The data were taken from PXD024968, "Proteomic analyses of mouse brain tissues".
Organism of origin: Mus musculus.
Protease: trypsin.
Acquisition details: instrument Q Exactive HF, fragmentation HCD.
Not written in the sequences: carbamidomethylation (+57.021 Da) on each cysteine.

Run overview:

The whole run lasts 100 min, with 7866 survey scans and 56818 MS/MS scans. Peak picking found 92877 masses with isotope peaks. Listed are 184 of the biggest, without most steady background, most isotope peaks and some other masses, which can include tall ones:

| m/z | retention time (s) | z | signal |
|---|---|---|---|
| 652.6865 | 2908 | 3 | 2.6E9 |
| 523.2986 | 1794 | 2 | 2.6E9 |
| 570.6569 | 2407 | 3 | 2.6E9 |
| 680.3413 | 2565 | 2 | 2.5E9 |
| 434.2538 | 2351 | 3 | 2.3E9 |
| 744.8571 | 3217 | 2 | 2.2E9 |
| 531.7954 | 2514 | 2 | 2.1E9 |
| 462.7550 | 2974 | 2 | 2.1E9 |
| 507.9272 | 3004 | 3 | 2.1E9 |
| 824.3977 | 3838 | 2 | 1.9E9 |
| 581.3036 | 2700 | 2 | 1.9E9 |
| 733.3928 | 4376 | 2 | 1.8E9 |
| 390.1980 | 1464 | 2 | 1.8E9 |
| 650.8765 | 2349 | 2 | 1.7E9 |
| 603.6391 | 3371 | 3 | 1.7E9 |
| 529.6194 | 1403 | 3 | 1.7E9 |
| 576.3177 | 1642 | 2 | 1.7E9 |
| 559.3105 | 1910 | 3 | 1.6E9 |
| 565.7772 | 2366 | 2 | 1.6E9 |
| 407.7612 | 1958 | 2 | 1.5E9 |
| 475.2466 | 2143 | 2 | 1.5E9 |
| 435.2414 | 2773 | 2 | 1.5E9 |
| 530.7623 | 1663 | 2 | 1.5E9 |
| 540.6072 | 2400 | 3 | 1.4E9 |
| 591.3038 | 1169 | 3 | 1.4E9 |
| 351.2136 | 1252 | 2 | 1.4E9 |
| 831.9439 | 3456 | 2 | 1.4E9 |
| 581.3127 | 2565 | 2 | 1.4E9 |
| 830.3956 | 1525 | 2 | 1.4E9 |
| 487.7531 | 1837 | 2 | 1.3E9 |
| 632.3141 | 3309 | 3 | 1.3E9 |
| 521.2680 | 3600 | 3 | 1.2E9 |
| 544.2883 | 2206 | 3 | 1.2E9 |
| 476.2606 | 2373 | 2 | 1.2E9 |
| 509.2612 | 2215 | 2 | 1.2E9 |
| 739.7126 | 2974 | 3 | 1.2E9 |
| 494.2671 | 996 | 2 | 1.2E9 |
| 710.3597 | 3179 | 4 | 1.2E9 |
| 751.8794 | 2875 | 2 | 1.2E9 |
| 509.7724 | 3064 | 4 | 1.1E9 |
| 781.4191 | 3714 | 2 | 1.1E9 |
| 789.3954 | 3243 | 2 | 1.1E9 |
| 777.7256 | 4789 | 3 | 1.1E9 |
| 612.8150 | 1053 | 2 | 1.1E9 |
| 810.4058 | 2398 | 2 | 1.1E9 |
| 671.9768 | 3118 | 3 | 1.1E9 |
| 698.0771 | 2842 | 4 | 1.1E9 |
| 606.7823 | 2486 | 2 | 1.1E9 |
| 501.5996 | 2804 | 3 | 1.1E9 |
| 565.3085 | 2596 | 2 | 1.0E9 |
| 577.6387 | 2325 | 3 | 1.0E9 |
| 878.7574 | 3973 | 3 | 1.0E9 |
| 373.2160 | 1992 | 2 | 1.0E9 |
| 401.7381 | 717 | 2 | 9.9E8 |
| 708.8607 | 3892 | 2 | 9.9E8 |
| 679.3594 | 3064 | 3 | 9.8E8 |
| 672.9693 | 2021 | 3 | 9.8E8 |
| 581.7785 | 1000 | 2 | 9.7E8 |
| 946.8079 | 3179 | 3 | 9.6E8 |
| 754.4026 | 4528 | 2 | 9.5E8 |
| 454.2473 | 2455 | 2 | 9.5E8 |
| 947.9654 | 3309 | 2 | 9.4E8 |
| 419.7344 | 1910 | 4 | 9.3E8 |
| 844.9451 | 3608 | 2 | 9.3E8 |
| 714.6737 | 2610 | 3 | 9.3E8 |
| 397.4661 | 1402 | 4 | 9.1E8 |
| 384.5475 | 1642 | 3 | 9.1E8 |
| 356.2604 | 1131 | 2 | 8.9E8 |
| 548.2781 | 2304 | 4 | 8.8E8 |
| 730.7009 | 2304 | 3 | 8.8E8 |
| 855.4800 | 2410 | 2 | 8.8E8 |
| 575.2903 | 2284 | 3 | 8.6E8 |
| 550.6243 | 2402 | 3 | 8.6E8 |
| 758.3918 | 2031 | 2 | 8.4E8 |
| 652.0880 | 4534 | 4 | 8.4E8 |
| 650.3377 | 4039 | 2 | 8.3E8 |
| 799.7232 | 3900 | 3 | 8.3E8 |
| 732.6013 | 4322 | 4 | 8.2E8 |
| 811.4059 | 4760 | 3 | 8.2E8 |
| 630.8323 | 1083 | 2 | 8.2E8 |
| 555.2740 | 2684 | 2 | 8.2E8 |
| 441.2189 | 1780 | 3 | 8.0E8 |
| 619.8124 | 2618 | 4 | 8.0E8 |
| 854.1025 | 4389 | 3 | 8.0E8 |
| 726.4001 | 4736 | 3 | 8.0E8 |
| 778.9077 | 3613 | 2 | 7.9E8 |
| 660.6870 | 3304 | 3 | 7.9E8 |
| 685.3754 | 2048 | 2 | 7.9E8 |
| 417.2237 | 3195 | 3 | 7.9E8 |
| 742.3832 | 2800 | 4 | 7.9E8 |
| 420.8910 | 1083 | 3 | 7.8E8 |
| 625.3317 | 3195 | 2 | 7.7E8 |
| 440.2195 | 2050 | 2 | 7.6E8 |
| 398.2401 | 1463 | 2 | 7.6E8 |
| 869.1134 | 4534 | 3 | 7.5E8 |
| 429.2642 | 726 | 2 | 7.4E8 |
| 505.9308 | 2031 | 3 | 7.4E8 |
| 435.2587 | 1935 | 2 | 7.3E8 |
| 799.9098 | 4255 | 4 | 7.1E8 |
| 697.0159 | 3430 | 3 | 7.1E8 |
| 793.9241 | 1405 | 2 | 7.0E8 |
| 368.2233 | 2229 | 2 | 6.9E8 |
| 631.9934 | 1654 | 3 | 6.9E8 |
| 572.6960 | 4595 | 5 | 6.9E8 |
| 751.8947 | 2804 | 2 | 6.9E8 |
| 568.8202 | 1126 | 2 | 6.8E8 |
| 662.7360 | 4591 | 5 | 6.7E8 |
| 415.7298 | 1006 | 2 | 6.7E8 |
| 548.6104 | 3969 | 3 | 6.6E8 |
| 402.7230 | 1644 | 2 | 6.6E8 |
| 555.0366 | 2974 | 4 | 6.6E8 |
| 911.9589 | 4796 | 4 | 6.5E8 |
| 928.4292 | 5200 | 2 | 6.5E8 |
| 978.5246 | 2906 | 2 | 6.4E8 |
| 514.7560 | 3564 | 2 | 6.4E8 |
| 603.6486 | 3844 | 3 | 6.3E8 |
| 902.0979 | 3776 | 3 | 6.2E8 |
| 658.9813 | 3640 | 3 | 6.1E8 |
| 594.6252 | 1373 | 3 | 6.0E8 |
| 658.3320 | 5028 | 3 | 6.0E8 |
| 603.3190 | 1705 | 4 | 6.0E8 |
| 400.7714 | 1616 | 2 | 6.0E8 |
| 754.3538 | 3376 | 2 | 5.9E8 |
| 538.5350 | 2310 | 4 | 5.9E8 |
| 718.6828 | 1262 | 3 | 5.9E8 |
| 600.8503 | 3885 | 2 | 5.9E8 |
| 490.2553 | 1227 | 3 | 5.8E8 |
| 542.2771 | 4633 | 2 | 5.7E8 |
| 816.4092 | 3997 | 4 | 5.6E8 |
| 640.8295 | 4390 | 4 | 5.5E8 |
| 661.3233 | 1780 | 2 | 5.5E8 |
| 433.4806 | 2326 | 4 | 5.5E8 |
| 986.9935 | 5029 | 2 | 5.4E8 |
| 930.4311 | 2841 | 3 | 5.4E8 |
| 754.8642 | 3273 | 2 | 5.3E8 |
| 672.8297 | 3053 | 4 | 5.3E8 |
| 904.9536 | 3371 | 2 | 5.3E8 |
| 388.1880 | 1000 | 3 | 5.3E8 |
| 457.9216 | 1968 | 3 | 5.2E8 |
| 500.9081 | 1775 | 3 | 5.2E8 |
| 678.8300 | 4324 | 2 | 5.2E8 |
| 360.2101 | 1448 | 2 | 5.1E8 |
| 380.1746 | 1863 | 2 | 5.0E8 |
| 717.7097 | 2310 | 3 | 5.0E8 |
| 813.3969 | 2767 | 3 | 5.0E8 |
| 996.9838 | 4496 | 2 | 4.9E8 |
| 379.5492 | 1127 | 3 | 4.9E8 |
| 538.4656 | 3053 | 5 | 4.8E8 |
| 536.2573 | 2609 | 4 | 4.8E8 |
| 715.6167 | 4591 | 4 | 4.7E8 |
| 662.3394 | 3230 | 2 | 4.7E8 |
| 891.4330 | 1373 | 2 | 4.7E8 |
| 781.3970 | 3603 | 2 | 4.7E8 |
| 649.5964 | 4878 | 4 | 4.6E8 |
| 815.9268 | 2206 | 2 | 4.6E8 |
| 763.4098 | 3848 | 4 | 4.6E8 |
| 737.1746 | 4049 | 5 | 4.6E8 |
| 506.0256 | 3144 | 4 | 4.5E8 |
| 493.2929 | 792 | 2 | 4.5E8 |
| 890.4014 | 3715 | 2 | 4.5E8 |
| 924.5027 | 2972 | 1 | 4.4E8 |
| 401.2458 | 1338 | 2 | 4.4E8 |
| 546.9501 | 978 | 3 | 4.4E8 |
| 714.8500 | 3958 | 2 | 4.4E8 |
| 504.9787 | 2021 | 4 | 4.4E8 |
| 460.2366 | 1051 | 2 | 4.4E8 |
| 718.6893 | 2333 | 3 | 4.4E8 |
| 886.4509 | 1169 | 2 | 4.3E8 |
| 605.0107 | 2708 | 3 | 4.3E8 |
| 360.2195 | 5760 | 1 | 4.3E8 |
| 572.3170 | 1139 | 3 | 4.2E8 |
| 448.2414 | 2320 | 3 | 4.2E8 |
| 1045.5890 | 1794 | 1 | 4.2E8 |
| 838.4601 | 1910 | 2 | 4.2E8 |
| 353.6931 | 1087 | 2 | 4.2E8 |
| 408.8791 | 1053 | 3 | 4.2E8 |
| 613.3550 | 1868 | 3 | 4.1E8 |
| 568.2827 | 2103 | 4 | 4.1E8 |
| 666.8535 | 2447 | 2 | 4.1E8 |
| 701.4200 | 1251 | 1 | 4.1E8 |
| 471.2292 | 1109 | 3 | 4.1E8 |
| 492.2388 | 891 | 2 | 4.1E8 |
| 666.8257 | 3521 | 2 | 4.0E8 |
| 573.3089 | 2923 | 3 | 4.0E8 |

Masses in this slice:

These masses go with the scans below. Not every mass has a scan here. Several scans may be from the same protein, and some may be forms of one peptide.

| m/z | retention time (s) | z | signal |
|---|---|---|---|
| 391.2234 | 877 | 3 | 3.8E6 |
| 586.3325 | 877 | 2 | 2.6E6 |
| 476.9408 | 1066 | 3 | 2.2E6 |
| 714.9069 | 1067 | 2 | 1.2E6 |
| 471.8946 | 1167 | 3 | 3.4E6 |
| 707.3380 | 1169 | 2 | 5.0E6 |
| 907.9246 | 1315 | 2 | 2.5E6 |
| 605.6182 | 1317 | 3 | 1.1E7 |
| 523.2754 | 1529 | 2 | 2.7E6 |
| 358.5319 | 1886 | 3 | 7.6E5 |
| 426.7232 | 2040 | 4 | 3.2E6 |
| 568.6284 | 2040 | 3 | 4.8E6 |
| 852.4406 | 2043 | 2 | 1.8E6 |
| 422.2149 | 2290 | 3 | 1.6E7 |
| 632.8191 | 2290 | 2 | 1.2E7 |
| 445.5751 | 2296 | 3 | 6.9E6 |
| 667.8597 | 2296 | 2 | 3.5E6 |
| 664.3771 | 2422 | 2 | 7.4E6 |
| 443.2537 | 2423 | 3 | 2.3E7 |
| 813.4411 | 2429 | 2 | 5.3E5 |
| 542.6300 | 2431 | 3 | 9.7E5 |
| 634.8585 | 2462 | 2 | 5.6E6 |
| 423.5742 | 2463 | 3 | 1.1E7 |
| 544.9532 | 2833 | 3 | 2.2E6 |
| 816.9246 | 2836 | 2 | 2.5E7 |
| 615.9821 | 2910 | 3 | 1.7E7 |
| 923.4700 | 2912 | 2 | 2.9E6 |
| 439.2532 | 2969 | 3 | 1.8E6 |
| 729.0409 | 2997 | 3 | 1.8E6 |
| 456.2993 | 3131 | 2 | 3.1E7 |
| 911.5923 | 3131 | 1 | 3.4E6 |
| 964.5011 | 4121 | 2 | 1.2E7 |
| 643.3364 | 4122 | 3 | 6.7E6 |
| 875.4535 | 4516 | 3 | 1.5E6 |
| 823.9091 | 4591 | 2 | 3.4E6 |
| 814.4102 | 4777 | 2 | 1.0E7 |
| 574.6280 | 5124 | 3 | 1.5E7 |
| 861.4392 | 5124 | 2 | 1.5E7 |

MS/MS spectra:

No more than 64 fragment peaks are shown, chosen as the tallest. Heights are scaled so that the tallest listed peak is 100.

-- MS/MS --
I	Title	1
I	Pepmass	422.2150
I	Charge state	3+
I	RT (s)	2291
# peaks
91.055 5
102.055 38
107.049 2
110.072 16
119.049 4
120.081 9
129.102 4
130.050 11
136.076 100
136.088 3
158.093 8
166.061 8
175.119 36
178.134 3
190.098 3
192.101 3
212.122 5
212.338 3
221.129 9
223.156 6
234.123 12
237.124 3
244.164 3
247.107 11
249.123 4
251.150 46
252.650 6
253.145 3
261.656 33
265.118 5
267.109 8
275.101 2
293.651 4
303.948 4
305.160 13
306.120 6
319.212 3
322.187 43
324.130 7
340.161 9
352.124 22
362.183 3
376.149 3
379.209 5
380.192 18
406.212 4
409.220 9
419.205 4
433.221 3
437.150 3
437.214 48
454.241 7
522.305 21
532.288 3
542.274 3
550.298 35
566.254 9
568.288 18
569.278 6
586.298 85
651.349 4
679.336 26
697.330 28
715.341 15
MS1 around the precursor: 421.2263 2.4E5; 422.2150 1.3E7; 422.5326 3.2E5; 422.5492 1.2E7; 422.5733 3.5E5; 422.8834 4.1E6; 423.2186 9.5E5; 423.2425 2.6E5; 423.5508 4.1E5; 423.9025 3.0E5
Interpreted peaks:
ion	m/z
y1	175.119
y2	322.187
y3^2+	212.122
y4	586.298
y4^2+	293.651
y5	715.341
b2	251.150
b3	380.192
b4	437.214
b5	550.298
b6	679.336
y1-NH3	158.093
y2-NH3	305.160
y3-NH3	406.212
y4-H2O	568.288
y5-H2O	697.330
b3-H2O	362.183
b4-H2O	419.205
b5-H2O	532.288
a2	223.156
a4	409.220
a5	522.305
a6	651.349
TF-CO internal	221.129
YT-CO internal	237.124
YT-H2O internal	247.107
TF internal	249.123
YT internal	265.118
HE internal	267.109
HEG-H2O internal	306.120
HEG internal	324.130
Imm-E	102.055
Imm-H	110.072
Imm-F	120.081
Imm-Y	136.076
Best hit: LHEGIEYTFR
Match confidence: near certain

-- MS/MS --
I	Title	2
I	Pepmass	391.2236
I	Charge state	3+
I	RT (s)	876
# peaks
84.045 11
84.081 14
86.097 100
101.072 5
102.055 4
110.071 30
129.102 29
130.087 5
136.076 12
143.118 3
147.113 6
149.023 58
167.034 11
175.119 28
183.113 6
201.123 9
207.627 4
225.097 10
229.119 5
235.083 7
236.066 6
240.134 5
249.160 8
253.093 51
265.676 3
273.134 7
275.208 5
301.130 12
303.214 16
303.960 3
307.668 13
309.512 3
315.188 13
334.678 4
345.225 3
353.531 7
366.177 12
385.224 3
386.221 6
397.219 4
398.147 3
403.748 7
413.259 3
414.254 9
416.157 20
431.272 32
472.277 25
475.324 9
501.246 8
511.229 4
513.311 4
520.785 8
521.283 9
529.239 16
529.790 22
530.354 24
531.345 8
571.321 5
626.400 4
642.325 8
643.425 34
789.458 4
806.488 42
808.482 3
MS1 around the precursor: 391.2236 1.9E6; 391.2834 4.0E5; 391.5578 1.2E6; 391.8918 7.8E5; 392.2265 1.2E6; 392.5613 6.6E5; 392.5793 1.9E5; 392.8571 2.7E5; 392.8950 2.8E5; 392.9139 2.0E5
Interpreted peaks:
ion	m/z
y1	175.119
y2	303.214
y3	431.272
y4^2+	265.676
y5	643.425
y6	806.488
y6^2+	403.748
y7^2+	472.277
y7^3+	315.188
y8^2+	529.790
y8^3+	353.531
b2	229.119
b3	366.177
b4	529.239
b5	642.325
y3-H2O	413.259
y3-NH3^2+	207.627
y4-NH3	513.311
y5-NH3	626.400
y6-NH3	789.458
y8-H2O^2+	520.785
y8-NH3^2+	521.283
b4-H2O	511.229
a2	201.123
a4	501.246
p-H2O^3+	385.224
DH-CO internal	225.097
DH internal	253.093
HY-CO internal	273.134
HY internal	301.130
DHY internal	416.157
Imm-Q-NH3	84.045
Imm-K-NH3	84.081
Imm-L/I	86.097
Imm-Q	101.072
Imm-H	110.071
Imm-Y	136.076
Best hit: IDHYIVQKR
Match confidence: near certain

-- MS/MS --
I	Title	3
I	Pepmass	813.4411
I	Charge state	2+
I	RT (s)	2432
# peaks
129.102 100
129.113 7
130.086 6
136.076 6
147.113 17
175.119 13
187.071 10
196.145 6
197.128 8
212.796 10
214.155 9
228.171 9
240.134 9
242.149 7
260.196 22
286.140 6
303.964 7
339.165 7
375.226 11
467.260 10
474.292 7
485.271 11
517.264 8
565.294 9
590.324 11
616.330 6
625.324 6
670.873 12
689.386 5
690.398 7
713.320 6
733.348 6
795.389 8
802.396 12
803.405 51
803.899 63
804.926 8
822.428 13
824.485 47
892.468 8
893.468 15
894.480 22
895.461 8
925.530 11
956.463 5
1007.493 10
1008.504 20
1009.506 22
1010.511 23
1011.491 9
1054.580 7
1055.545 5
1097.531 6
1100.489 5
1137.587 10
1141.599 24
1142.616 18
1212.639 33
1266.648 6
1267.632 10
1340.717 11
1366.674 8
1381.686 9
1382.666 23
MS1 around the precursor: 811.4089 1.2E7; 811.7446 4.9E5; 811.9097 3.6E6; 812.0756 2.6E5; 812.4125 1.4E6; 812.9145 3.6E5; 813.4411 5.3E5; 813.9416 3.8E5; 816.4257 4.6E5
Interpreted peaks:
ion	m/z
y1	147.113
y2	260.196
y3	375.226
y4	474.292
y8	824.485
y9	925.530
y10	1054.580
y11	1141.599
y12	1212.639
y13	1340.717
y13^2+	670.873
b2	187.071
b3	286.140
b5	485.271
b8	802.396
b10	956.463
b14	1366.674
y1-H2O	129.102
y1-NH3	130.086
b5-H2O	467.260
p-NH3^2+	804.926
PGPVVD internal	565.294
Best hit: DAVKASETPGPVVDLK
Match confidence: near certain

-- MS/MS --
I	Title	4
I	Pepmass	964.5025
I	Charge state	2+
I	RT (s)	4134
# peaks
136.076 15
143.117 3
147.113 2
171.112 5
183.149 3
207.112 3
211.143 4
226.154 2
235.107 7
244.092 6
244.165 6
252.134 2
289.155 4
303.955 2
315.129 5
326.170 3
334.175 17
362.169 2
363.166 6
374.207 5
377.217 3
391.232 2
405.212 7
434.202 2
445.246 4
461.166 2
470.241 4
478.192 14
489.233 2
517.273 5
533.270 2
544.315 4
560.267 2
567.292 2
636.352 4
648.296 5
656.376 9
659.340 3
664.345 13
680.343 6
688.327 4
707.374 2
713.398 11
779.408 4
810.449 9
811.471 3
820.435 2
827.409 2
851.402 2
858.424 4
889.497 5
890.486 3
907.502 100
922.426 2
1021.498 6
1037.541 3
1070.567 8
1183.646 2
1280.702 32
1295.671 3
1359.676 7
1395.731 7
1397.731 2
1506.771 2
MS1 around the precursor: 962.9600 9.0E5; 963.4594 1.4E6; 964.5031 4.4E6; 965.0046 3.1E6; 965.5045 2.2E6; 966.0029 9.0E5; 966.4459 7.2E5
Interpreted peaks:
ion	m/z
y1	147.113
y2	244.165
y3	391.232
y6	656.376
y7	713.398
y8	810.449
y9	907.502
y10	1070.567
y11	1183.646
y12	1280.702
y13	1395.731
b2	171.112
b3	334.175
b4	405.212
b5	533.270
b6	648.296
b9	1021.498
y2-H2O	226.154
y3-NH3	374.207
y4-NH3	445.246
y14-NH3	1506.771
a2	143.117
a4	377.217
PL-CO internal	183.149
YA-CO internal	207.112
PL internal	211.143
YA internal	235.107
QD internal	244.092
PPG internal	252.134
AQD internal	315.129
DPL internal	326.170
YAQ internal	363.166
YAQD internal	478.192
DPLY internal	489.233
PPGPPA internal	517.273
PGPPAF internal	567.292
Imm-Y	136.076
Best hit: AVYAQDPLYPPGPPAFPK
Match confidence: near certain

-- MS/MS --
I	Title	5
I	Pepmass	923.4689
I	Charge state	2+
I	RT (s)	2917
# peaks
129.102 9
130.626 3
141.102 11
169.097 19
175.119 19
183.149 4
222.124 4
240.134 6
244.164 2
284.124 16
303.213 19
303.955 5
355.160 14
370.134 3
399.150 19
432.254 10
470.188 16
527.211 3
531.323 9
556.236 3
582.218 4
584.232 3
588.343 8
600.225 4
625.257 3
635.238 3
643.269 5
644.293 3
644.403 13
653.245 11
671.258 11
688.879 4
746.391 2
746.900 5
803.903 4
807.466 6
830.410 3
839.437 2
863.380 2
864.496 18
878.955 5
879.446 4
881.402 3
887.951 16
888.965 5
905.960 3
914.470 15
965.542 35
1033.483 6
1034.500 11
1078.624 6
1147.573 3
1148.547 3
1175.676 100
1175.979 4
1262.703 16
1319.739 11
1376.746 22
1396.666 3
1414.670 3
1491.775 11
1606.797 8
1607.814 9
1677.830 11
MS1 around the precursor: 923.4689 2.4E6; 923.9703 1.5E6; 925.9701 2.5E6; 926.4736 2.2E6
Interpreted peaks:
ion	m/z
y1	175.119
y2	303.213
y3	432.254
y4	531.323
y5	644.403
y6	807.466
y7	864.496
y8	965.542
y9	1078.624
y10	1175.676
y10^2+	588.343
y11	1262.703
y12	1319.739
y13	1376.746
y13^2+	688.879
y14	1491.775
y14^2+	746.391
y15	1606.797
y15^2+	803.903
y16	1677.830
y16^2+	839.437
y17^2+	887.951
b2	169.097
b3	240.134
b4	355.160
b5	470.188
b6	527.211
b7	584.232
b8	671.258
b10	881.402
b15	1414.670
y16-H2O^2+	830.410
y17-H2O^2+	878.955
y17-NH3^2+	879.446
b3-H2O	222.124
b8-H2O	653.245
b10-H2O	863.380
b15-H2O	1396.666
a2	141.102
a7	556.236
a8	643.269
p-H2O^2+	914.470
PAD internal	284.124
PADD internal	399.150
y15 isotope	1607.814
Best hit: APADDGGSPITGYLVEKR
Match confidence: near certain

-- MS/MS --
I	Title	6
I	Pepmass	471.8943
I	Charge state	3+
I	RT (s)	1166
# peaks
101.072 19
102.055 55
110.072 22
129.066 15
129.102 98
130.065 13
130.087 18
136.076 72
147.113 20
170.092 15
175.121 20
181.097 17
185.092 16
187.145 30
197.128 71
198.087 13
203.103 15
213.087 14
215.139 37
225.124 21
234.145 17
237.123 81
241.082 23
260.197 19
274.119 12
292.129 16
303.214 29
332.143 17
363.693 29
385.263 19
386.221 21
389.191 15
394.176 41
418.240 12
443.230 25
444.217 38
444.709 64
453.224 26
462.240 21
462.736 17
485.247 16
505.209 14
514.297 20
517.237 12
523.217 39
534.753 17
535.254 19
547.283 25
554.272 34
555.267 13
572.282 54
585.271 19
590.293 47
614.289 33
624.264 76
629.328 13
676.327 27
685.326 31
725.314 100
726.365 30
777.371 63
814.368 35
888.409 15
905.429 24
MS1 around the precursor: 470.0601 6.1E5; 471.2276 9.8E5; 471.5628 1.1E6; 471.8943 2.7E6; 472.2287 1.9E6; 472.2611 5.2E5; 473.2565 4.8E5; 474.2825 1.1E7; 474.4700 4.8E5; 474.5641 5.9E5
Interpreted peaks:
ion	m/z
y1	147.113
y2	234.145
y3	394.176
y4	523.217
y5	624.264
y6	725.314
b5	590.293
y1-H2O	129.102
y1-NH3	130.087
y4-H2O	505.209
b5-H2O	572.282
TTE internal	332.143
Imm-E	102.055
Best hit: KSWSTVTTECSK
Match confidence: near certain
Probable second peptide in the scan: ELTYQTEEDRK, charge 3, m/z 471.23; its peaks: y2 303.214, y3 418.240, y4 547.283, y5 676.327, y6 777.371, y7 905.429

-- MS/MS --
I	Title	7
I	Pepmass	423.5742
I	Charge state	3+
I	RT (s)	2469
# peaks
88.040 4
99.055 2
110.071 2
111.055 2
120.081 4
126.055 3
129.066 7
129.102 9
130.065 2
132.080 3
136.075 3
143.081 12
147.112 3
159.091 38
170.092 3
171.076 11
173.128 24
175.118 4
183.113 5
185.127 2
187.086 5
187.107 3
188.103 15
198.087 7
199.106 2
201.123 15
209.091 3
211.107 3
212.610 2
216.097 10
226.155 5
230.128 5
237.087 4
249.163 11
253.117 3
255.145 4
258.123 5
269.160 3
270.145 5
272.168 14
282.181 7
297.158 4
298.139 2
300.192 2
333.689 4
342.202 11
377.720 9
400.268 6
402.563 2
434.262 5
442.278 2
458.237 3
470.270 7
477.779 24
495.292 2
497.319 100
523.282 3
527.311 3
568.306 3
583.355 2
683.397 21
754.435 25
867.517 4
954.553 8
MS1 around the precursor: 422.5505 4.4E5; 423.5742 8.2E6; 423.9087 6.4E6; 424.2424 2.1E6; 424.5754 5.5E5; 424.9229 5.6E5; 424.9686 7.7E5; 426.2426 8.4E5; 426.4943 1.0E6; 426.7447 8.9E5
Interpreted peaks:
ion	m/z
y1	175.118
y2	272.168
y3	400.268
y4	497.319
y4^2+	249.163
y5	683.397
y5^2+	342.202
y6	754.435
y6^2+	377.720
y7	867.517
y7^2+	434.262
y8	954.553
y8^2+	477.779
y9^2+	527.311
b2	216.097
y2-NH3	255.145
y5-NH3^2+	333.689
b2-H2O	198.087
b3-H2O	297.158
b3-NH3	298.139
b6-H2O	568.306
a2	188.103
TV-CO internal	173.128
TV-H2O internal	183.113
LA internal	185.127
VS internal	187.107
TV internal	201.123
PK internal	226.155
AW-CO internal	230.128
AW internal	258.123
VSL-H2O internal	282.181
VSL internal	300.192
SLAW internal	458.237
Imm-W	159.091
Best hit: NTVSLAWPKPR
Match confidence: near certain

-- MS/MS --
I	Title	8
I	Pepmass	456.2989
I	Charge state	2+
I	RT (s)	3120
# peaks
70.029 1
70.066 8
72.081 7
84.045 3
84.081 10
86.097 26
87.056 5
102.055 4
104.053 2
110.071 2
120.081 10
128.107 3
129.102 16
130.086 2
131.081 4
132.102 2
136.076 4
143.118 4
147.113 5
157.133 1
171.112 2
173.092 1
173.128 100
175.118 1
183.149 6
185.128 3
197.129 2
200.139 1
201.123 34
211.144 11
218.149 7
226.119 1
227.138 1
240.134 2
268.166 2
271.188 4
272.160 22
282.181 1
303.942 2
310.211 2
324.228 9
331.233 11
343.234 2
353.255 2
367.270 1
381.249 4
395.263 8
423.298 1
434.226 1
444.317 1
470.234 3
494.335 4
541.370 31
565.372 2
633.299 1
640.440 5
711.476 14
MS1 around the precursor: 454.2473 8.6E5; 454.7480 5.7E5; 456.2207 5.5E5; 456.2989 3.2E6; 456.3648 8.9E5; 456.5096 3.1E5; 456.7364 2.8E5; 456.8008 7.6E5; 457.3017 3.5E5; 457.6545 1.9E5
Interpreted peaks:
ion	m/z
y1	147.113
y2	218.149
y3	331.233
y4	444.317
y5	541.370
y5^2+	271.188
y6	640.440
y7	711.476
b2	201.123
b3	272.160
y1-H2O	129.102
y1-NH3	130.086
y2-H2O	200.139
a2	173.128
AV-CO internal	143.118
LA-CO internal	157.133
AV internal	171.112
PI-CO internal	183.149
LA internal	185.128
VP internal	197.129
PI internal	211.144
AVP internal	268.166
VPI internal	310.211
PII internal	324.228
LAVP internal	381.249
PIIA internal	395.263
VPII internal	423.298
Imm-P	70.066
Imm-V	72.081
Imm-K-NH3	84.081
Imm-L/I	86.097
Best hit: SLAVPIIAK
Match confidence: near certain

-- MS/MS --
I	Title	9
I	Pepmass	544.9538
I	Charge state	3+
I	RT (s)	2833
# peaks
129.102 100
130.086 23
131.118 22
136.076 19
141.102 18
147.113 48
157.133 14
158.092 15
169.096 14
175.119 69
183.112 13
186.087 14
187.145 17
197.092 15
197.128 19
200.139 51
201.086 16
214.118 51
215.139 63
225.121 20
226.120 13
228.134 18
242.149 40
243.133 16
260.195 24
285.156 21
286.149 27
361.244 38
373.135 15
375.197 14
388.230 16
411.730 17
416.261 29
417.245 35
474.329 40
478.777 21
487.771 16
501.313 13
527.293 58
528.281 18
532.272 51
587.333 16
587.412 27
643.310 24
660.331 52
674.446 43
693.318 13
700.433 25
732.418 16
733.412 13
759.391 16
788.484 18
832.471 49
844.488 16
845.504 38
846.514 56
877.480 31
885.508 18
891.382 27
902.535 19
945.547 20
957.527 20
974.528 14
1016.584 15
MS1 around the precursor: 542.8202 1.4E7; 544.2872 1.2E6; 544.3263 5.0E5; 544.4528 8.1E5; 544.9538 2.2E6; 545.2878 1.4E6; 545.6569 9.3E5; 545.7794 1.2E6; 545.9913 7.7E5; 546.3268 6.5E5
Interpreted peaks:
ion	m/z
y1	147.113
y2	260.195
y3	361.244
y4	474.329
y5	587.412
y6	674.446
y7	788.484
y8	902.535
b2	214.118
b3	285.156
y1-H2O	129.102
y1-NH3	130.086
y8-NH3	885.508
b2-NH3	197.092
Best hit: VNAESTENNSLLTIK
Match confidence: near certain

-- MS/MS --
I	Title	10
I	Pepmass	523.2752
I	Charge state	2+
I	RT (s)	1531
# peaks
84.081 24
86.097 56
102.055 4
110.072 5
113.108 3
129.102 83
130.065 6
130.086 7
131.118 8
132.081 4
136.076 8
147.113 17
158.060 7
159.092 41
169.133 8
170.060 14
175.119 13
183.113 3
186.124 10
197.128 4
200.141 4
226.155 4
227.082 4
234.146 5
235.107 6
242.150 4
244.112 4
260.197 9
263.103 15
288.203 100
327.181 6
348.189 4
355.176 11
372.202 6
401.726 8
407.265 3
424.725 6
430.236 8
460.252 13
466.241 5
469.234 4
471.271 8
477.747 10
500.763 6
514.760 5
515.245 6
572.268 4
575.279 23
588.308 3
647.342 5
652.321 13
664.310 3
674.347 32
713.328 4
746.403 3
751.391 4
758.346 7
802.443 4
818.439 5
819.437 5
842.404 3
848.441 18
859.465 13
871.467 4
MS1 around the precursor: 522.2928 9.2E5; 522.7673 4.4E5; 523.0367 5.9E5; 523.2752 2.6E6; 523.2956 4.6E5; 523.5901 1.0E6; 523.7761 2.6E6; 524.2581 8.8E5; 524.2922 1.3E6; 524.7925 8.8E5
Interpreted peaks:
ion	m/z
y1	175.119
y2	288.203
y4	460.252
y5	575.279
y6	674.347
y7	802.443
y7^2+	401.726
y8	859.465
y8^2+	430.236
b2	244.112
b3	372.202
b4	471.271
b7	758.346
b3-NH3	355.176
p-NH3^2+	514.760
GK internal	186.124
Imm-K-NH3	84.081
Imm-L/I	86.097
Imm-W	159.092
Best hit: WGKVDGDIR
Match confidence: near certain

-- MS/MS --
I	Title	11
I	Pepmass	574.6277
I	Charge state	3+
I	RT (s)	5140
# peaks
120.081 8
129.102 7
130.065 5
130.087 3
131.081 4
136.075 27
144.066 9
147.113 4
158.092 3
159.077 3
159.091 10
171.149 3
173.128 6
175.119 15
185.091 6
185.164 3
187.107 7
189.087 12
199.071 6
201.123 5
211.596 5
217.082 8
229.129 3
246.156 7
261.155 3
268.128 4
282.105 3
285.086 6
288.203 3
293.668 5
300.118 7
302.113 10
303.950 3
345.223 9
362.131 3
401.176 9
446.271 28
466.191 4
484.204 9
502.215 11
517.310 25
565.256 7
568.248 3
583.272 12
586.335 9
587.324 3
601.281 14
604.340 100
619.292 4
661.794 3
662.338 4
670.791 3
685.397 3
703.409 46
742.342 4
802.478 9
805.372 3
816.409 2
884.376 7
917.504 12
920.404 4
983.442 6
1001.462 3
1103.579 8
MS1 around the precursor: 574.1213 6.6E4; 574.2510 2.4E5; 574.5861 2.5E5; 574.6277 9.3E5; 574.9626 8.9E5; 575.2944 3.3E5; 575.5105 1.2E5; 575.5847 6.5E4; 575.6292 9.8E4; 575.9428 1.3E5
Interpreted peaks:
ion	m/z
y1	175.119
y2	246.156
y3	345.223
y4	446.271
y5	517.310
y6	604.340
y7	703.409
y8	802.478
y9	917.504
y10	1103.579
b2	217.082
b6	619.292
b7	805.372
b8	920.404
y1-NH3	158.092
y2-NH3	229.129
y6-H2O	586.335
y6-H2O^2+	293.668
y7-H2O	685.397
b2-H2O	199.071
b3-H2O	300.118
b5-H2O	502.215
b6-H2O	601.281
b9-H2O	1001.462
a2	189.087
SA-CO internal	131.081
SA internal	159.077
TV-CO internal	173.128
VS internal	187.107
TV internal	201.123
WD internal	302.113
Imm-W	159.091
Best hit: DTTTTVWDVVSATVAR
Match confidence: near certain

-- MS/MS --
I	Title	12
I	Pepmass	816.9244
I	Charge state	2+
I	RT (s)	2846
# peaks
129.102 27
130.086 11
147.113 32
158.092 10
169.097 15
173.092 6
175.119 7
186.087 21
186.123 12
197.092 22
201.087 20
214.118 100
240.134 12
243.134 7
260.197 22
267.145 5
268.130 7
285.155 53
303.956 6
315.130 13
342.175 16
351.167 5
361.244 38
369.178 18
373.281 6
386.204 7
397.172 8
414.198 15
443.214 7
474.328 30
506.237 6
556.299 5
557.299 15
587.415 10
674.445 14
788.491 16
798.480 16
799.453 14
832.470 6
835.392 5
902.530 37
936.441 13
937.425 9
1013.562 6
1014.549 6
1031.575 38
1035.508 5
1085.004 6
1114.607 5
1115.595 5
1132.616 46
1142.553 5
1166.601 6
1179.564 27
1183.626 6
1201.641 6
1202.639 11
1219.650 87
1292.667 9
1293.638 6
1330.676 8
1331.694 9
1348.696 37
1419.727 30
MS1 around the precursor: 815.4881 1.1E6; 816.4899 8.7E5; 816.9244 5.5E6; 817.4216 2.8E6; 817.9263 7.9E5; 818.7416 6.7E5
The same neutral mass as scan 9, at another charge and at about the same time. The peaks in common include scan 9's y1, y2, y3, y4, y5, y6, y7 and y8.
Interpreted peaks:
ion	m/z
y1	147.113
y2	260.197
y3	361.244
y4	474.328
y5	587.415
y6	674.445
y7	788.491
y8	902.530
y9	1031.575
y10	1132.616
y11	1219.650
y12	1348.696
y13	1419.727
b2	214.118
b3	285.155
b4	414.198
y1-H2O	129.102
y1-NH3	130.086
y9-H2O	1013.562
y9-NH3	1014.549
y10-H2O	1114.607
y10-NH3	1115.595
y11-H2O	1201.641
y12-H2O	1330.676
b2-NH3	197.092
b3-H2O	267.145
b3-NH3	268.130
b4-NH3	397.172
a2	186.123
a4	386.204
NA-CO internal	158.092
AE-CO internal	173.092
NA internal	186.087
AE internal	201.087
NAE internal	315.130
Best hit: VNAESTENNSLLTIK
Match confidence: near certain
Probable second peptide in the scan: VNQIGSVTESLQACK, charge 2, m/z 817.42; its peaks: b3 342.175, y4 506.237, y7 835.392, y8 936.441, y9 1035.508, y11 1179.564

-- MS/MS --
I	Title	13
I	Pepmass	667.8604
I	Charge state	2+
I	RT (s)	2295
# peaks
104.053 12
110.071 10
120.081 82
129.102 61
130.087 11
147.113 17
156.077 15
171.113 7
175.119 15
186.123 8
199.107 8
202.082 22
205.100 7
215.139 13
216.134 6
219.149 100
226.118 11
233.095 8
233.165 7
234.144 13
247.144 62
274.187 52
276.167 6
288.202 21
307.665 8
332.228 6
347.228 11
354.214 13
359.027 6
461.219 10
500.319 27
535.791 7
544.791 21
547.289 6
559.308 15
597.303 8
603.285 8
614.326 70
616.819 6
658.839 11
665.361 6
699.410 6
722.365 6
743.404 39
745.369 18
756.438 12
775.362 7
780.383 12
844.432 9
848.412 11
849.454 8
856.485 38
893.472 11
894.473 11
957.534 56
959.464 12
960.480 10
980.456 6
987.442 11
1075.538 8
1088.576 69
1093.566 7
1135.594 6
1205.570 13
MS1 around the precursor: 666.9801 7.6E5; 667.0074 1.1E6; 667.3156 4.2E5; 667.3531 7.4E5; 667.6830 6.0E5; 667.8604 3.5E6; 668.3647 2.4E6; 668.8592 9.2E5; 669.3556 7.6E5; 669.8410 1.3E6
Interpreted peaks:
ion	m/z
y1	147.113
y3	332.228
y5	500.319
y7	743.404
y8	856.485
y9	957.534
y10	1088.576
y10^2+	544.791
b2	247.144
y1-H2O	129.102
y1-NH3	130.087
y10-H2O^2+	535.791
b4-H2O	461.219
a2	219.149
GK internal	186.123
MT-CO internal	205.100
TI internal	215.139
PAG internal	226.118
MT internal	233.095
PAGK internal	354.214
Imm-M	104.053
Imm-F	120.081
Best hit: FVMTIENPAGKK
Match confidence: near certain
Probable second peptide in the scan: SNTPIKVDGKDVMPEVNR, charge 3, m/z 667.01; its peaks: y1 175.119, b2 202.082, y5 614.326, y6 745.369, y7 844.432, y8 959.464

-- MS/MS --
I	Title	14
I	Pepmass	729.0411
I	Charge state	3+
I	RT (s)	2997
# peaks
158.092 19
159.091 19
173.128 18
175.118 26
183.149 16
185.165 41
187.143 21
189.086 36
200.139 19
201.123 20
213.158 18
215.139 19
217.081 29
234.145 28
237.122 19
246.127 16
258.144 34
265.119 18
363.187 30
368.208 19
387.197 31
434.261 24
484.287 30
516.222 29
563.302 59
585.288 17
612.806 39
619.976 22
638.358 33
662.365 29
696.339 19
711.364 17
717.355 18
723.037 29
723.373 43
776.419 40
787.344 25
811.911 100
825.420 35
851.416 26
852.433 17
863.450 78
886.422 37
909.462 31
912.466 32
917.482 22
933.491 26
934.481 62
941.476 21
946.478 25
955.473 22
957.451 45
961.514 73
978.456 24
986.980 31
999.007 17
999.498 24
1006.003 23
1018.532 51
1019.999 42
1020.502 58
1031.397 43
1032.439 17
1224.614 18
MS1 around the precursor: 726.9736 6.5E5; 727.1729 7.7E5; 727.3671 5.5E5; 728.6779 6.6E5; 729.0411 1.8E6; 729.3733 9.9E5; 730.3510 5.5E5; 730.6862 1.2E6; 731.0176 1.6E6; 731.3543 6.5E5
Interpreted peaks:
ion	m/z
y3	363.187
y5	563.302
y7	787.344
y8	886.422
y9	957.451
y12	1224.614
y12^2+	612.806
y17^2+	851.416
y19^2+	986.980
b2	213.158
b4	484.287
b6	638.358
b7^2+	368.208
b9	961.514
b10	1018.532
b16^2+	811.911
b19^2+	955.473
b20^2+	1019.999
y2-H2O	258.144
y19-NH3^2+	978.456
b17-H2O^2+	852.433
b19-H2O^2+	946.478
a2	185.165
p-H2O^3+	723.037
p-NH3^3+	723.373
VT-CO internal	173.128
TS internal	189.086
VT internal	201.123
SE internal	217.081
b20^2+ isotope	1020.502
Best hit: VLDRPGPPEGPLAVSDVTSEK + a sodium ion in place of a proton (+21.982 Da) (site open)
Match confidence: very likely

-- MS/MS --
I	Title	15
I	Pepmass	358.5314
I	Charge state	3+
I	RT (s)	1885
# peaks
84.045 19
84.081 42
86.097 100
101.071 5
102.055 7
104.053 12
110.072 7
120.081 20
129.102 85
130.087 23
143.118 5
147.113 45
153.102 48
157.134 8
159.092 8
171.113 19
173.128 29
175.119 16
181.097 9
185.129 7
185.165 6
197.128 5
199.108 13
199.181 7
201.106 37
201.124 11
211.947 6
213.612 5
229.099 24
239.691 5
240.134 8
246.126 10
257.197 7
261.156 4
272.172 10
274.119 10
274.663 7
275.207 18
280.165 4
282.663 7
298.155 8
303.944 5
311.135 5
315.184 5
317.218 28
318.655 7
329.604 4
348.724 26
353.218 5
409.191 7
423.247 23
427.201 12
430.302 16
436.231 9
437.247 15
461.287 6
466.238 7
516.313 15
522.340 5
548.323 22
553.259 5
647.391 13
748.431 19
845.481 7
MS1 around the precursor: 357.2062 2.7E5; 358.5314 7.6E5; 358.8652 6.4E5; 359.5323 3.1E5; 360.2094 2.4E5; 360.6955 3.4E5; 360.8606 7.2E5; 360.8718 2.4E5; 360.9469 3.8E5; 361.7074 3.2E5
Interpreted peaks:
ion	m/z
y1	147.113
y2	275.207
y3	461.287
y4	548.323
y4^2+	274.663
y5	647.391
y6	748.431
y7	845.481
y7^2+	423.247
b2	229.099
b4	427.201
y1-H2O	129.102
y1-NH3	130.087
y2-H2O	257.197
b4-H2O	409.191
a2	201.106
a3	298.155
Imm-K-NH3	84.081
Imm-M	104.053
Imm-W	159.092
Best hit: PMPTVSWKK
Match confidence: near certain

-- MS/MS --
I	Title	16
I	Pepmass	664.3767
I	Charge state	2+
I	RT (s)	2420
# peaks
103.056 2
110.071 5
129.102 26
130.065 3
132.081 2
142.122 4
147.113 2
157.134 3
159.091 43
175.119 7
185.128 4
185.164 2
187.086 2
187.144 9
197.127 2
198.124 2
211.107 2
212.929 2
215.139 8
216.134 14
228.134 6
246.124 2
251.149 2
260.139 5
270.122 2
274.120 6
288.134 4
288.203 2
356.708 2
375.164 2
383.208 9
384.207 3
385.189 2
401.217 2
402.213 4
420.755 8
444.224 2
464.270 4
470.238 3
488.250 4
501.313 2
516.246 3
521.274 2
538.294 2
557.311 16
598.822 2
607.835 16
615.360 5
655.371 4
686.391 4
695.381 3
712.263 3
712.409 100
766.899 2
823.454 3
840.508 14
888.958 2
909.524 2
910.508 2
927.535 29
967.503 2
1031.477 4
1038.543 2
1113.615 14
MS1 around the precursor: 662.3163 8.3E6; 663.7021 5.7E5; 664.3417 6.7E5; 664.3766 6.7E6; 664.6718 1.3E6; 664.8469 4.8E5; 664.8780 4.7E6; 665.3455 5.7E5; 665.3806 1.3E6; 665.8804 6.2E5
Interpreted peaks:
ion	m/z
y1	175.119
y2	288.203
y4	501.313
y5	615.360
y6	712.409
y6^2+	356.708
y7	840.508
y7^2+	420.755
y8	927.535
y8^2+	464.270
y9	1113.615
y9^2+	557.311
y10^2+	607.835
b2	215.139
b3	401.217
b4	488.250
y8-H2O	909.524
y8-NH3	910.508
b2-H2O	197.127
b3-H2O	383.208
b4-H2O	470.238
b6-H2O	695.381
a2	187.144
p-H2O^2+	655.371
SK-H2O internal	198.124
SK internal	216.134
WS-CO internal	246.124
TW-CO internal	260.139
TW-H2O internal	270.122
WS internal	274.120
TW internal	288.134
TWS internal	375.164
WSK internal	402.213
PNVNL internal	538.294
Imm-W	159.091
Best hit: ITWSKPNVNLR
Match confidence: near certain
Probable second peptide in the scan: INMAHLCIAGSHAVNGVAR, charge 3, m/z 664.34; its peaks: b2 228.134, y7 686.391, y8 823.454, y10 967.503, y11 1038.543

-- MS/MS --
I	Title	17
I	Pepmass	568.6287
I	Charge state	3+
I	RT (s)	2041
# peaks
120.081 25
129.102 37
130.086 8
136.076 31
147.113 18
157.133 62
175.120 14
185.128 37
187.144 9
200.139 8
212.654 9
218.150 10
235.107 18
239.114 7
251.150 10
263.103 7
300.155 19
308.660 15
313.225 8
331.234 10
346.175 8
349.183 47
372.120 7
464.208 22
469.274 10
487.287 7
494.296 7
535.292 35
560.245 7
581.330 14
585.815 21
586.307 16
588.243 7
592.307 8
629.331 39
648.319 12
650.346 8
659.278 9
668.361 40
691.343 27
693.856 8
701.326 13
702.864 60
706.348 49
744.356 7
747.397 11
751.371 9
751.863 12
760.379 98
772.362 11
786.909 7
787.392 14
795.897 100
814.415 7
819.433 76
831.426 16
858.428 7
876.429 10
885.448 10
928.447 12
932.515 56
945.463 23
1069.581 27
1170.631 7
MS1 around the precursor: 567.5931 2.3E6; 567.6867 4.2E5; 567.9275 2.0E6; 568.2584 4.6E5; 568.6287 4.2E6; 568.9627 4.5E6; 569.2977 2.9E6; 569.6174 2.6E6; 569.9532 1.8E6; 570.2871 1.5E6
Interpreted peaks:
ion	m/z
y1	175.120
y3	349.183
y4	464.208
y5	592.307
y6	706.348
y7	819.433
y8	932.515
y9	1069.581
y9^2+	535.292
y10	1170.631
y10^2+	585.815
y11^2+	629.331
y12^2+	702.864
y13^2+	760.379
y14^2+	795.897
b2	185.128
b3	300.155
b7	772.362
b8	885.448
y12-H2O^2+	693.856
y13-H2O^2+	751.371
y13-NH3^2+	751.863
a2	157.133
FS internal	235.107
TH internal	239.114
HL internal	251.150
DF internal	263.103
Imm-F	120.081
Best hit: IADFSTHLINKDSSR
Match confidence: near certain

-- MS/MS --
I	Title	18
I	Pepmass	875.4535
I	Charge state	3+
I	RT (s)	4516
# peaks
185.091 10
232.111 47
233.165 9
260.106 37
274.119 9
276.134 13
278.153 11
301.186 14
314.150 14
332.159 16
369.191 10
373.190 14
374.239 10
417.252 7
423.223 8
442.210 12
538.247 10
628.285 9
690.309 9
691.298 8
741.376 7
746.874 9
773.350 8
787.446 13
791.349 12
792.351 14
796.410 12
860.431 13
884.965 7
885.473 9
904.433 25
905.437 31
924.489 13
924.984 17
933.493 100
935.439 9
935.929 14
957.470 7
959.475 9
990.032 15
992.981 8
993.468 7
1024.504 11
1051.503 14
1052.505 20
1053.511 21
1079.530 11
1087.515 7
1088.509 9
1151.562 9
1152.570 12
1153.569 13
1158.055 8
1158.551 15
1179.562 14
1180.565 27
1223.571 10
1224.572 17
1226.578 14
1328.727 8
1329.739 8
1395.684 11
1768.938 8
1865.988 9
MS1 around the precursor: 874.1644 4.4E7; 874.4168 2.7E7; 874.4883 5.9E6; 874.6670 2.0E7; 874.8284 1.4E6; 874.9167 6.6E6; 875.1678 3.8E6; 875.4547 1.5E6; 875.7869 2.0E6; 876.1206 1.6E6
Interpreted peaks:
ion	m/z
y3	374.239
y6	787.446
y12	1328.727
y16^2+	884.965
y17	1865.988
y17^2+	933.493
y18^2+	990.032
b2	260.106
b3	373.190
y17-H2O^2+	924.489
y17-NH3^2+	924.984
b4-H2O	442.210
b5-H2O	628.285
b6-H2O	741.376
a2	232.111
PPLD internal	423.223
PPLDD internal	538.247
y16^2+ isotope	885.473
y12 isotope	1329.739
Best hit: CVLSWLPPLDDGGAKIDHYIVQK
Match confidence: very likely

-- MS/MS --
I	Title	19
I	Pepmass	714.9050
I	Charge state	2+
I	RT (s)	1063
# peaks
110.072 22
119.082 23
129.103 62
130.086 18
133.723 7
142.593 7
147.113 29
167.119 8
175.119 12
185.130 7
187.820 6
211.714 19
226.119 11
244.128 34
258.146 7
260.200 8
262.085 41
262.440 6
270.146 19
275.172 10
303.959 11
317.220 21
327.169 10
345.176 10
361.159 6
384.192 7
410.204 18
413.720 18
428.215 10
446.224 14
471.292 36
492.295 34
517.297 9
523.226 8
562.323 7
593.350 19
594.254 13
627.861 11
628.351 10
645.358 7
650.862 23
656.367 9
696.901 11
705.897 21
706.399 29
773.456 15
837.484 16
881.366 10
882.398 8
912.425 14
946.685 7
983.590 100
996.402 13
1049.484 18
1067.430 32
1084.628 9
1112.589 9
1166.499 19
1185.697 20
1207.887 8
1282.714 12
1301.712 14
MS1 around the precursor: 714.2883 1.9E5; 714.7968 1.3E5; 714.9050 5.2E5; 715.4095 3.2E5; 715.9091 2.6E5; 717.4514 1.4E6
Interpreted peaks:
ion	m/z
y1	147.113
y2	260.200
y3	317.220
y5	517.297
y6	645.358
y7	773.456
y9	983.590
y9^2+	492.295
y10	1084.628
y11	1185.697
y11^2+	593.350
y12^2+	650.862
b2	244.128
b3	345.176
b4	446.224
b6	656.367
b10	1112.589
b12	1282.714
y1-H2O	129.103
y1-NH3	130.086
b2-H2O	226.119
b3-H2O	327.169
b4-H2O	428.215
p-H2O^2+	705.897
p-NH3^2+	706.399
Best hit: KDTTPIKQAEGIK
Match confidence: near certain

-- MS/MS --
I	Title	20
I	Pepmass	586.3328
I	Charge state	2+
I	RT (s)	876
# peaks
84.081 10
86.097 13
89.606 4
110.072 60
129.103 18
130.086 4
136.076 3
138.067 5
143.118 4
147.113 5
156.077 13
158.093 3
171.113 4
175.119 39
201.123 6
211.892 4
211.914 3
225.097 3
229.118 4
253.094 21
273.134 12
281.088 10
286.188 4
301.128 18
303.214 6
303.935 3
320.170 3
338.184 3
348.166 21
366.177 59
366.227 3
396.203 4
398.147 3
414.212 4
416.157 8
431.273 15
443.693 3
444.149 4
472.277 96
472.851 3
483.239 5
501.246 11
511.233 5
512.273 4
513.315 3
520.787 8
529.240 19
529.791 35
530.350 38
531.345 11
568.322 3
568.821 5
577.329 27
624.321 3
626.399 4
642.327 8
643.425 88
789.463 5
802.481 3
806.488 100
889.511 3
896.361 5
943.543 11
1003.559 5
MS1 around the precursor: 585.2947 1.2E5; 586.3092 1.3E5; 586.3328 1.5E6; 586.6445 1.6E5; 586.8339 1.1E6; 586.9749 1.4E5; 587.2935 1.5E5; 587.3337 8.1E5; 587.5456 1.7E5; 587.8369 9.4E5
The same neutral mass as scan 2, in a different charge state and at about the same time. The peaks in common include that scan's b5, y1, y2, y3, y5, y6, y7^2+ and y8^2+.
Interpreted peaks:
ion	m/z
y1	175.119
y2	303.214
y3	431.273
y5	643.425
y6	806.488
y7	943.543
y7^2+	472.277
y8^2+	529.791
b2	229.118
b3	366.177
b4	529.240
b5	642.327
y1-NH3	158.093
y2-NH3	286.188
y4-NH3	513.315
y5-NH3	626.399
y6-NH3	789.463
y8-H2O^2+	520.787
b3-H2O	348.166
b4-H2O	511.233
a2	201.123
a3	338.184
a4	501.246
p-H2O^2+	577.329
DH-CO internal	225.097
DH internal	253.094
HY-CO internal	273.134
HY internal	301.128
HYI internal	414.212
DHY internal	416.157
Imm-K-NH3	84.081
Imm-L/I	86.097
Imm-H	110.072
Imm-Y	136.076
Best hit: IDHYIVQKR
Match confidence: near certain

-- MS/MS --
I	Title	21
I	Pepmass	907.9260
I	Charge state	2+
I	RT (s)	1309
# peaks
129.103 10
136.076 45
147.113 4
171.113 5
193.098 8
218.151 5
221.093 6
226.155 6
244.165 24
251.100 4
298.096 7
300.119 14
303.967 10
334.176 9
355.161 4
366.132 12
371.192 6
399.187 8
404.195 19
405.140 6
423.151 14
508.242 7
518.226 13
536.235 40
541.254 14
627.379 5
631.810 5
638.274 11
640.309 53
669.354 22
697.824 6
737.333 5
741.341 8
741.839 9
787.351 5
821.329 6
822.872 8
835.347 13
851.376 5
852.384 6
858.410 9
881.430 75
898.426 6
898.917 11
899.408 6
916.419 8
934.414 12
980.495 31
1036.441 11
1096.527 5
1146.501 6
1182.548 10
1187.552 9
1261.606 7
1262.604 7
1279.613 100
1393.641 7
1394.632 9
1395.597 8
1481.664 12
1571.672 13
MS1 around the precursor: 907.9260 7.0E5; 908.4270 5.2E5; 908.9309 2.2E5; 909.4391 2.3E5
Interpreted peaks:
ion	m/z
y1	147.113
y2	244.165
y3	404.195
y4	541.254
y5	669.354
y7	881.430
y8	980.495
y10	1182.548
y11	1279.613
y11^2+	640.309
y12	1394.632
y12^2+	697.824
y13	1481.664
y13^2+	741.341
y14^2+	822.872
y15^2+	851.376
b2	171.113
b3	334.176
b5	536.235
b8	835.347
b9	934.414
b11	1146.501
b14	1571.672
y1-H2O	129.103
y2-H2O	226.155
y11-H2O	1261.606
y11-NH3	1262.604
b5-H2O	518.226
b9-H2O	916.419
b13-H2O	1393.641
a5	508.242
p-H2O^2+	898.917
p-NH3^2+	899.408
GY-CO internal	193.098
GY internal	221.093
YS internal	251.100
HC internal	298.096
SDP internal	300.119
YSD internal	366.132
PSDV internal	399.187
GYSD internal	423.151
PDKHC internal	638.274
Imm-Y	136.076
y13^2+ isotope	741.839
Best hit: IGYSDPSDVPDKHCPK
Match confidence: near certain

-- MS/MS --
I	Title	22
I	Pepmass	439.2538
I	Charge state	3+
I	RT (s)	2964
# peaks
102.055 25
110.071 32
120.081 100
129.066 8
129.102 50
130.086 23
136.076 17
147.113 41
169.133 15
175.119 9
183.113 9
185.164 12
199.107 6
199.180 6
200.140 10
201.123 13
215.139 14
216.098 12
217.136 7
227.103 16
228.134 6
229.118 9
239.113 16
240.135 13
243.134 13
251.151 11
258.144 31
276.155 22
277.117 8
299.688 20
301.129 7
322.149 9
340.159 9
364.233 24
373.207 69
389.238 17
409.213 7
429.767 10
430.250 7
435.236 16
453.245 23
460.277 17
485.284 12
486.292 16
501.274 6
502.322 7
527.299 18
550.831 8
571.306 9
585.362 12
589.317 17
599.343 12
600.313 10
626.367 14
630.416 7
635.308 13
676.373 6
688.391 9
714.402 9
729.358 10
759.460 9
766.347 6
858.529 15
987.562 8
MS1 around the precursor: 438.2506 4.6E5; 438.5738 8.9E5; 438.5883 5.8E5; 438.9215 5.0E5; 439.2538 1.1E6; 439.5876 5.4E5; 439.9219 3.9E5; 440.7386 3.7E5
Interpreted peaks:
ion	m/z
y1	147.113
y2	276.155
y3	389.238
y4	502.322
y5	630.416
y6	759.460
y7	858.529
y7^2+	429.767
y8	987.562
y9^2+	550.831
b2	216.098
y1-H2O	129.102
y1-NH3	130.086
y2-H2O	258.144
y8-H2O^2+	485.284
y10-NH3^2+	599.343
Imm-E	102.055
Best hit: TNLEVEKLLEK
Match confidence: near certain
Probable second peptide in the scan: IIHYVVEALEK, charge 3, m/z 438.59; its peaks: b3 364.233, y4 460.277, b4 527.299, y5 589.317, b5 626.367, y6 688.391

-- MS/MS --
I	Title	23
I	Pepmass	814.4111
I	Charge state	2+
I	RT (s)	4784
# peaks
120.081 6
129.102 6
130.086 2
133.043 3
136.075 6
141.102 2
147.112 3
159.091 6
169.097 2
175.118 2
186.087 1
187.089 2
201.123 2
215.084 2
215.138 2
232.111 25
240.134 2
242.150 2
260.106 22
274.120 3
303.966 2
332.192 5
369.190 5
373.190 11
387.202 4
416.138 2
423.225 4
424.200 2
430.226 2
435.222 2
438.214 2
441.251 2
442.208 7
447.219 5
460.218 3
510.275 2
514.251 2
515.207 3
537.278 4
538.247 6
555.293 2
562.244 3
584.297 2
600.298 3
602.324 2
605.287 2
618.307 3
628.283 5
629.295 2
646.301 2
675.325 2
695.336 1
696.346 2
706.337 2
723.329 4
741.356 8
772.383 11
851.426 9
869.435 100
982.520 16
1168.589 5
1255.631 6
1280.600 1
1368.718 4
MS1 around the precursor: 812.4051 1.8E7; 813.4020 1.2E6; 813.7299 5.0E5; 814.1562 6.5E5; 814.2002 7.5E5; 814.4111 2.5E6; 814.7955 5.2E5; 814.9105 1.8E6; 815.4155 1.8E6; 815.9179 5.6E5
Relative to scan 18, this peptide measures about 996.53 Da lighter. Recurring here: scan 18's b2 and b3. Shifted by that mass, divided by the ion's charge: that scan's y12 to 332.192 (y4 here), y17^2+ to 435.222 (y9^2+ here).
Interpreted peaks:
ion	m/z
y1	147.112
y4	332.192
y5	447.219
y6	562.244
y7	675.325
y8	772.383
y9	869.435
y9^2+	435.222
y10	982.520
y11	1168.589
y12	1255.631
y13	1368.718
b2	260.106
b3	373.190
b4	460.218
b5	646.301
y1-H2O	129.102
y1-NH3	130.086
y2-NH3	201.123
y9-H2O	851.426
b4-H2O	442.208
b5-H2O	628.283
a1	133.043
a2	232.111
a5	618.307
GGA internal	186.087
SW internal	274.120
LSW-H2O internal	369.190
LSW internal	387.202
PPLD internal	423.225
PPLDD internal	538.247
Imm-W	159.091
Best hit: CVLSWLPPLDDGGAK
Match confidence: near certain

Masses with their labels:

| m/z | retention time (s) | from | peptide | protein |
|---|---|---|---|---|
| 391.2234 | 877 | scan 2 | IDHYIVQKR | Ttn |
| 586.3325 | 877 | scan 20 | IDHYIVQKR | Ttn |
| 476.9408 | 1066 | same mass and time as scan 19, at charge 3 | KDTTPIKQAEGIK | Ttn |
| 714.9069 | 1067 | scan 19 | KDTTPIKQAEGIK | Ttn |
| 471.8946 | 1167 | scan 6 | KSWSTVTTECSK | Ttn |
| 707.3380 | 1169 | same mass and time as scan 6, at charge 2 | KSWSTVTTECSK | Ttn |
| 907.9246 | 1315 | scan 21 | IGYSDPSDVPDKHCPK | Ttn |
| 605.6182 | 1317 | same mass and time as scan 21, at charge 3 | IGYSDPSDVPDKHCPK | Ttn |
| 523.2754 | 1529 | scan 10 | WGKVDGDIR | Ttn |
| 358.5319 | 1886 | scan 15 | PMPTVSWKK | Ttn |
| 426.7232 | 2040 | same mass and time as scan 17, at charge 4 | IADFSTHLINKDSSR | Ttn |
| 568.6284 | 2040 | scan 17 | IADFSTHLINKDSSR | Ttn |
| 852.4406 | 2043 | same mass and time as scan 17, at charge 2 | IADFSTHLINKDSSR | Ttn |
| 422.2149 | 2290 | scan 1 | LHEGIEYTFR | Ttn |
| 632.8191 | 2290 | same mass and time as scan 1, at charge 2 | LHEGIEYTFR | Ttn |
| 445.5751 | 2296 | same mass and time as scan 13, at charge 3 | FVMTIENPAGKK | Ttn |
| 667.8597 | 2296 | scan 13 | FVMTIENPAGKK | Ttn |
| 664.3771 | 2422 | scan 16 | ITWSKPNVNLR | Ttn |
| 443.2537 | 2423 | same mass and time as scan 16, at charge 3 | ITWSKPNVNLR | Ttn |
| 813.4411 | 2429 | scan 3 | DAVKASETPGPVVDLK | Ttn |
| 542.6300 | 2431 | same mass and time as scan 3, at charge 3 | DAVKASETPGPVVDLK | Ttn |
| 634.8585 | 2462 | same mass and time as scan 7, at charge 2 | NTVSLAWPKPR | Ttn |
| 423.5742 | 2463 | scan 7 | NTVSLAWPKPR | Ttn |
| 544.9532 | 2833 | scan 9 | VNAESTENNSLLTIK | Ttn |
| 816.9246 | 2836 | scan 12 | VNAESTENNSLLTIK | Ttn |
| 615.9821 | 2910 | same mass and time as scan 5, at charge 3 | APADDGGSPITGYLVEKR | Ttn |
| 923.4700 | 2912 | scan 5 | APADDGGSPITGYLVEKR | Ttn |
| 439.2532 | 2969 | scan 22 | TNLEVEKLLEK | Ttn |
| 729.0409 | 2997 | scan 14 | VLDRPGPPEGPLAVSDVTSEK plus a sodium ion in place of a proton (+21.982 Da), site not determined | Ttn |
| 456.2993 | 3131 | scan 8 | SLAVPIIAK | Ttn |
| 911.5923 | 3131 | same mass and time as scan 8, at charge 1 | SLAVPIIAK | Ttn |
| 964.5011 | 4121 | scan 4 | AVYAQDPLYPPGPPAFPK | Ttn |
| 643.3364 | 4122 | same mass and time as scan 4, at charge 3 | AVYAQDPLYPPGPPAFPK | Ttn |
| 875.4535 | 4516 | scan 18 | CVLSWLPPLDDGGAKIDHYIVQK | Ttn |
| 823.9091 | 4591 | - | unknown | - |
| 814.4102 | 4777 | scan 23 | CVLSWLPPLDDGGAK | Ttn |
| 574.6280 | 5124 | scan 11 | DTTTTVWDVVSATVAR | Ttn |
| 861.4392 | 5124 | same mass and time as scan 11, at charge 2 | DTTTTVWDVVSATVAR | Ttn |

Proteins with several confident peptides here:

- Scans 1, 2, 3, 4, 5, 6, 7, 8, 9, 10, 11, 12, 13, 14, 15, 16, 17, 18, 19, 20, 21, 22 and 23: 21 peptides of Titin (Ttn, A2ASS6). These scans cover residues 21112-21132, 21299-21316, 21368-21385, 21459-21474, 21514-21524, 21620-21631, 21665-21680, 21929-21938, 22634-22645, 22768-22778, 23301-23315, 23340-23384, 23983-23997, 24685-24695, 24765-24773, 25005-25013 and 25153-25168 of its 35213 residues.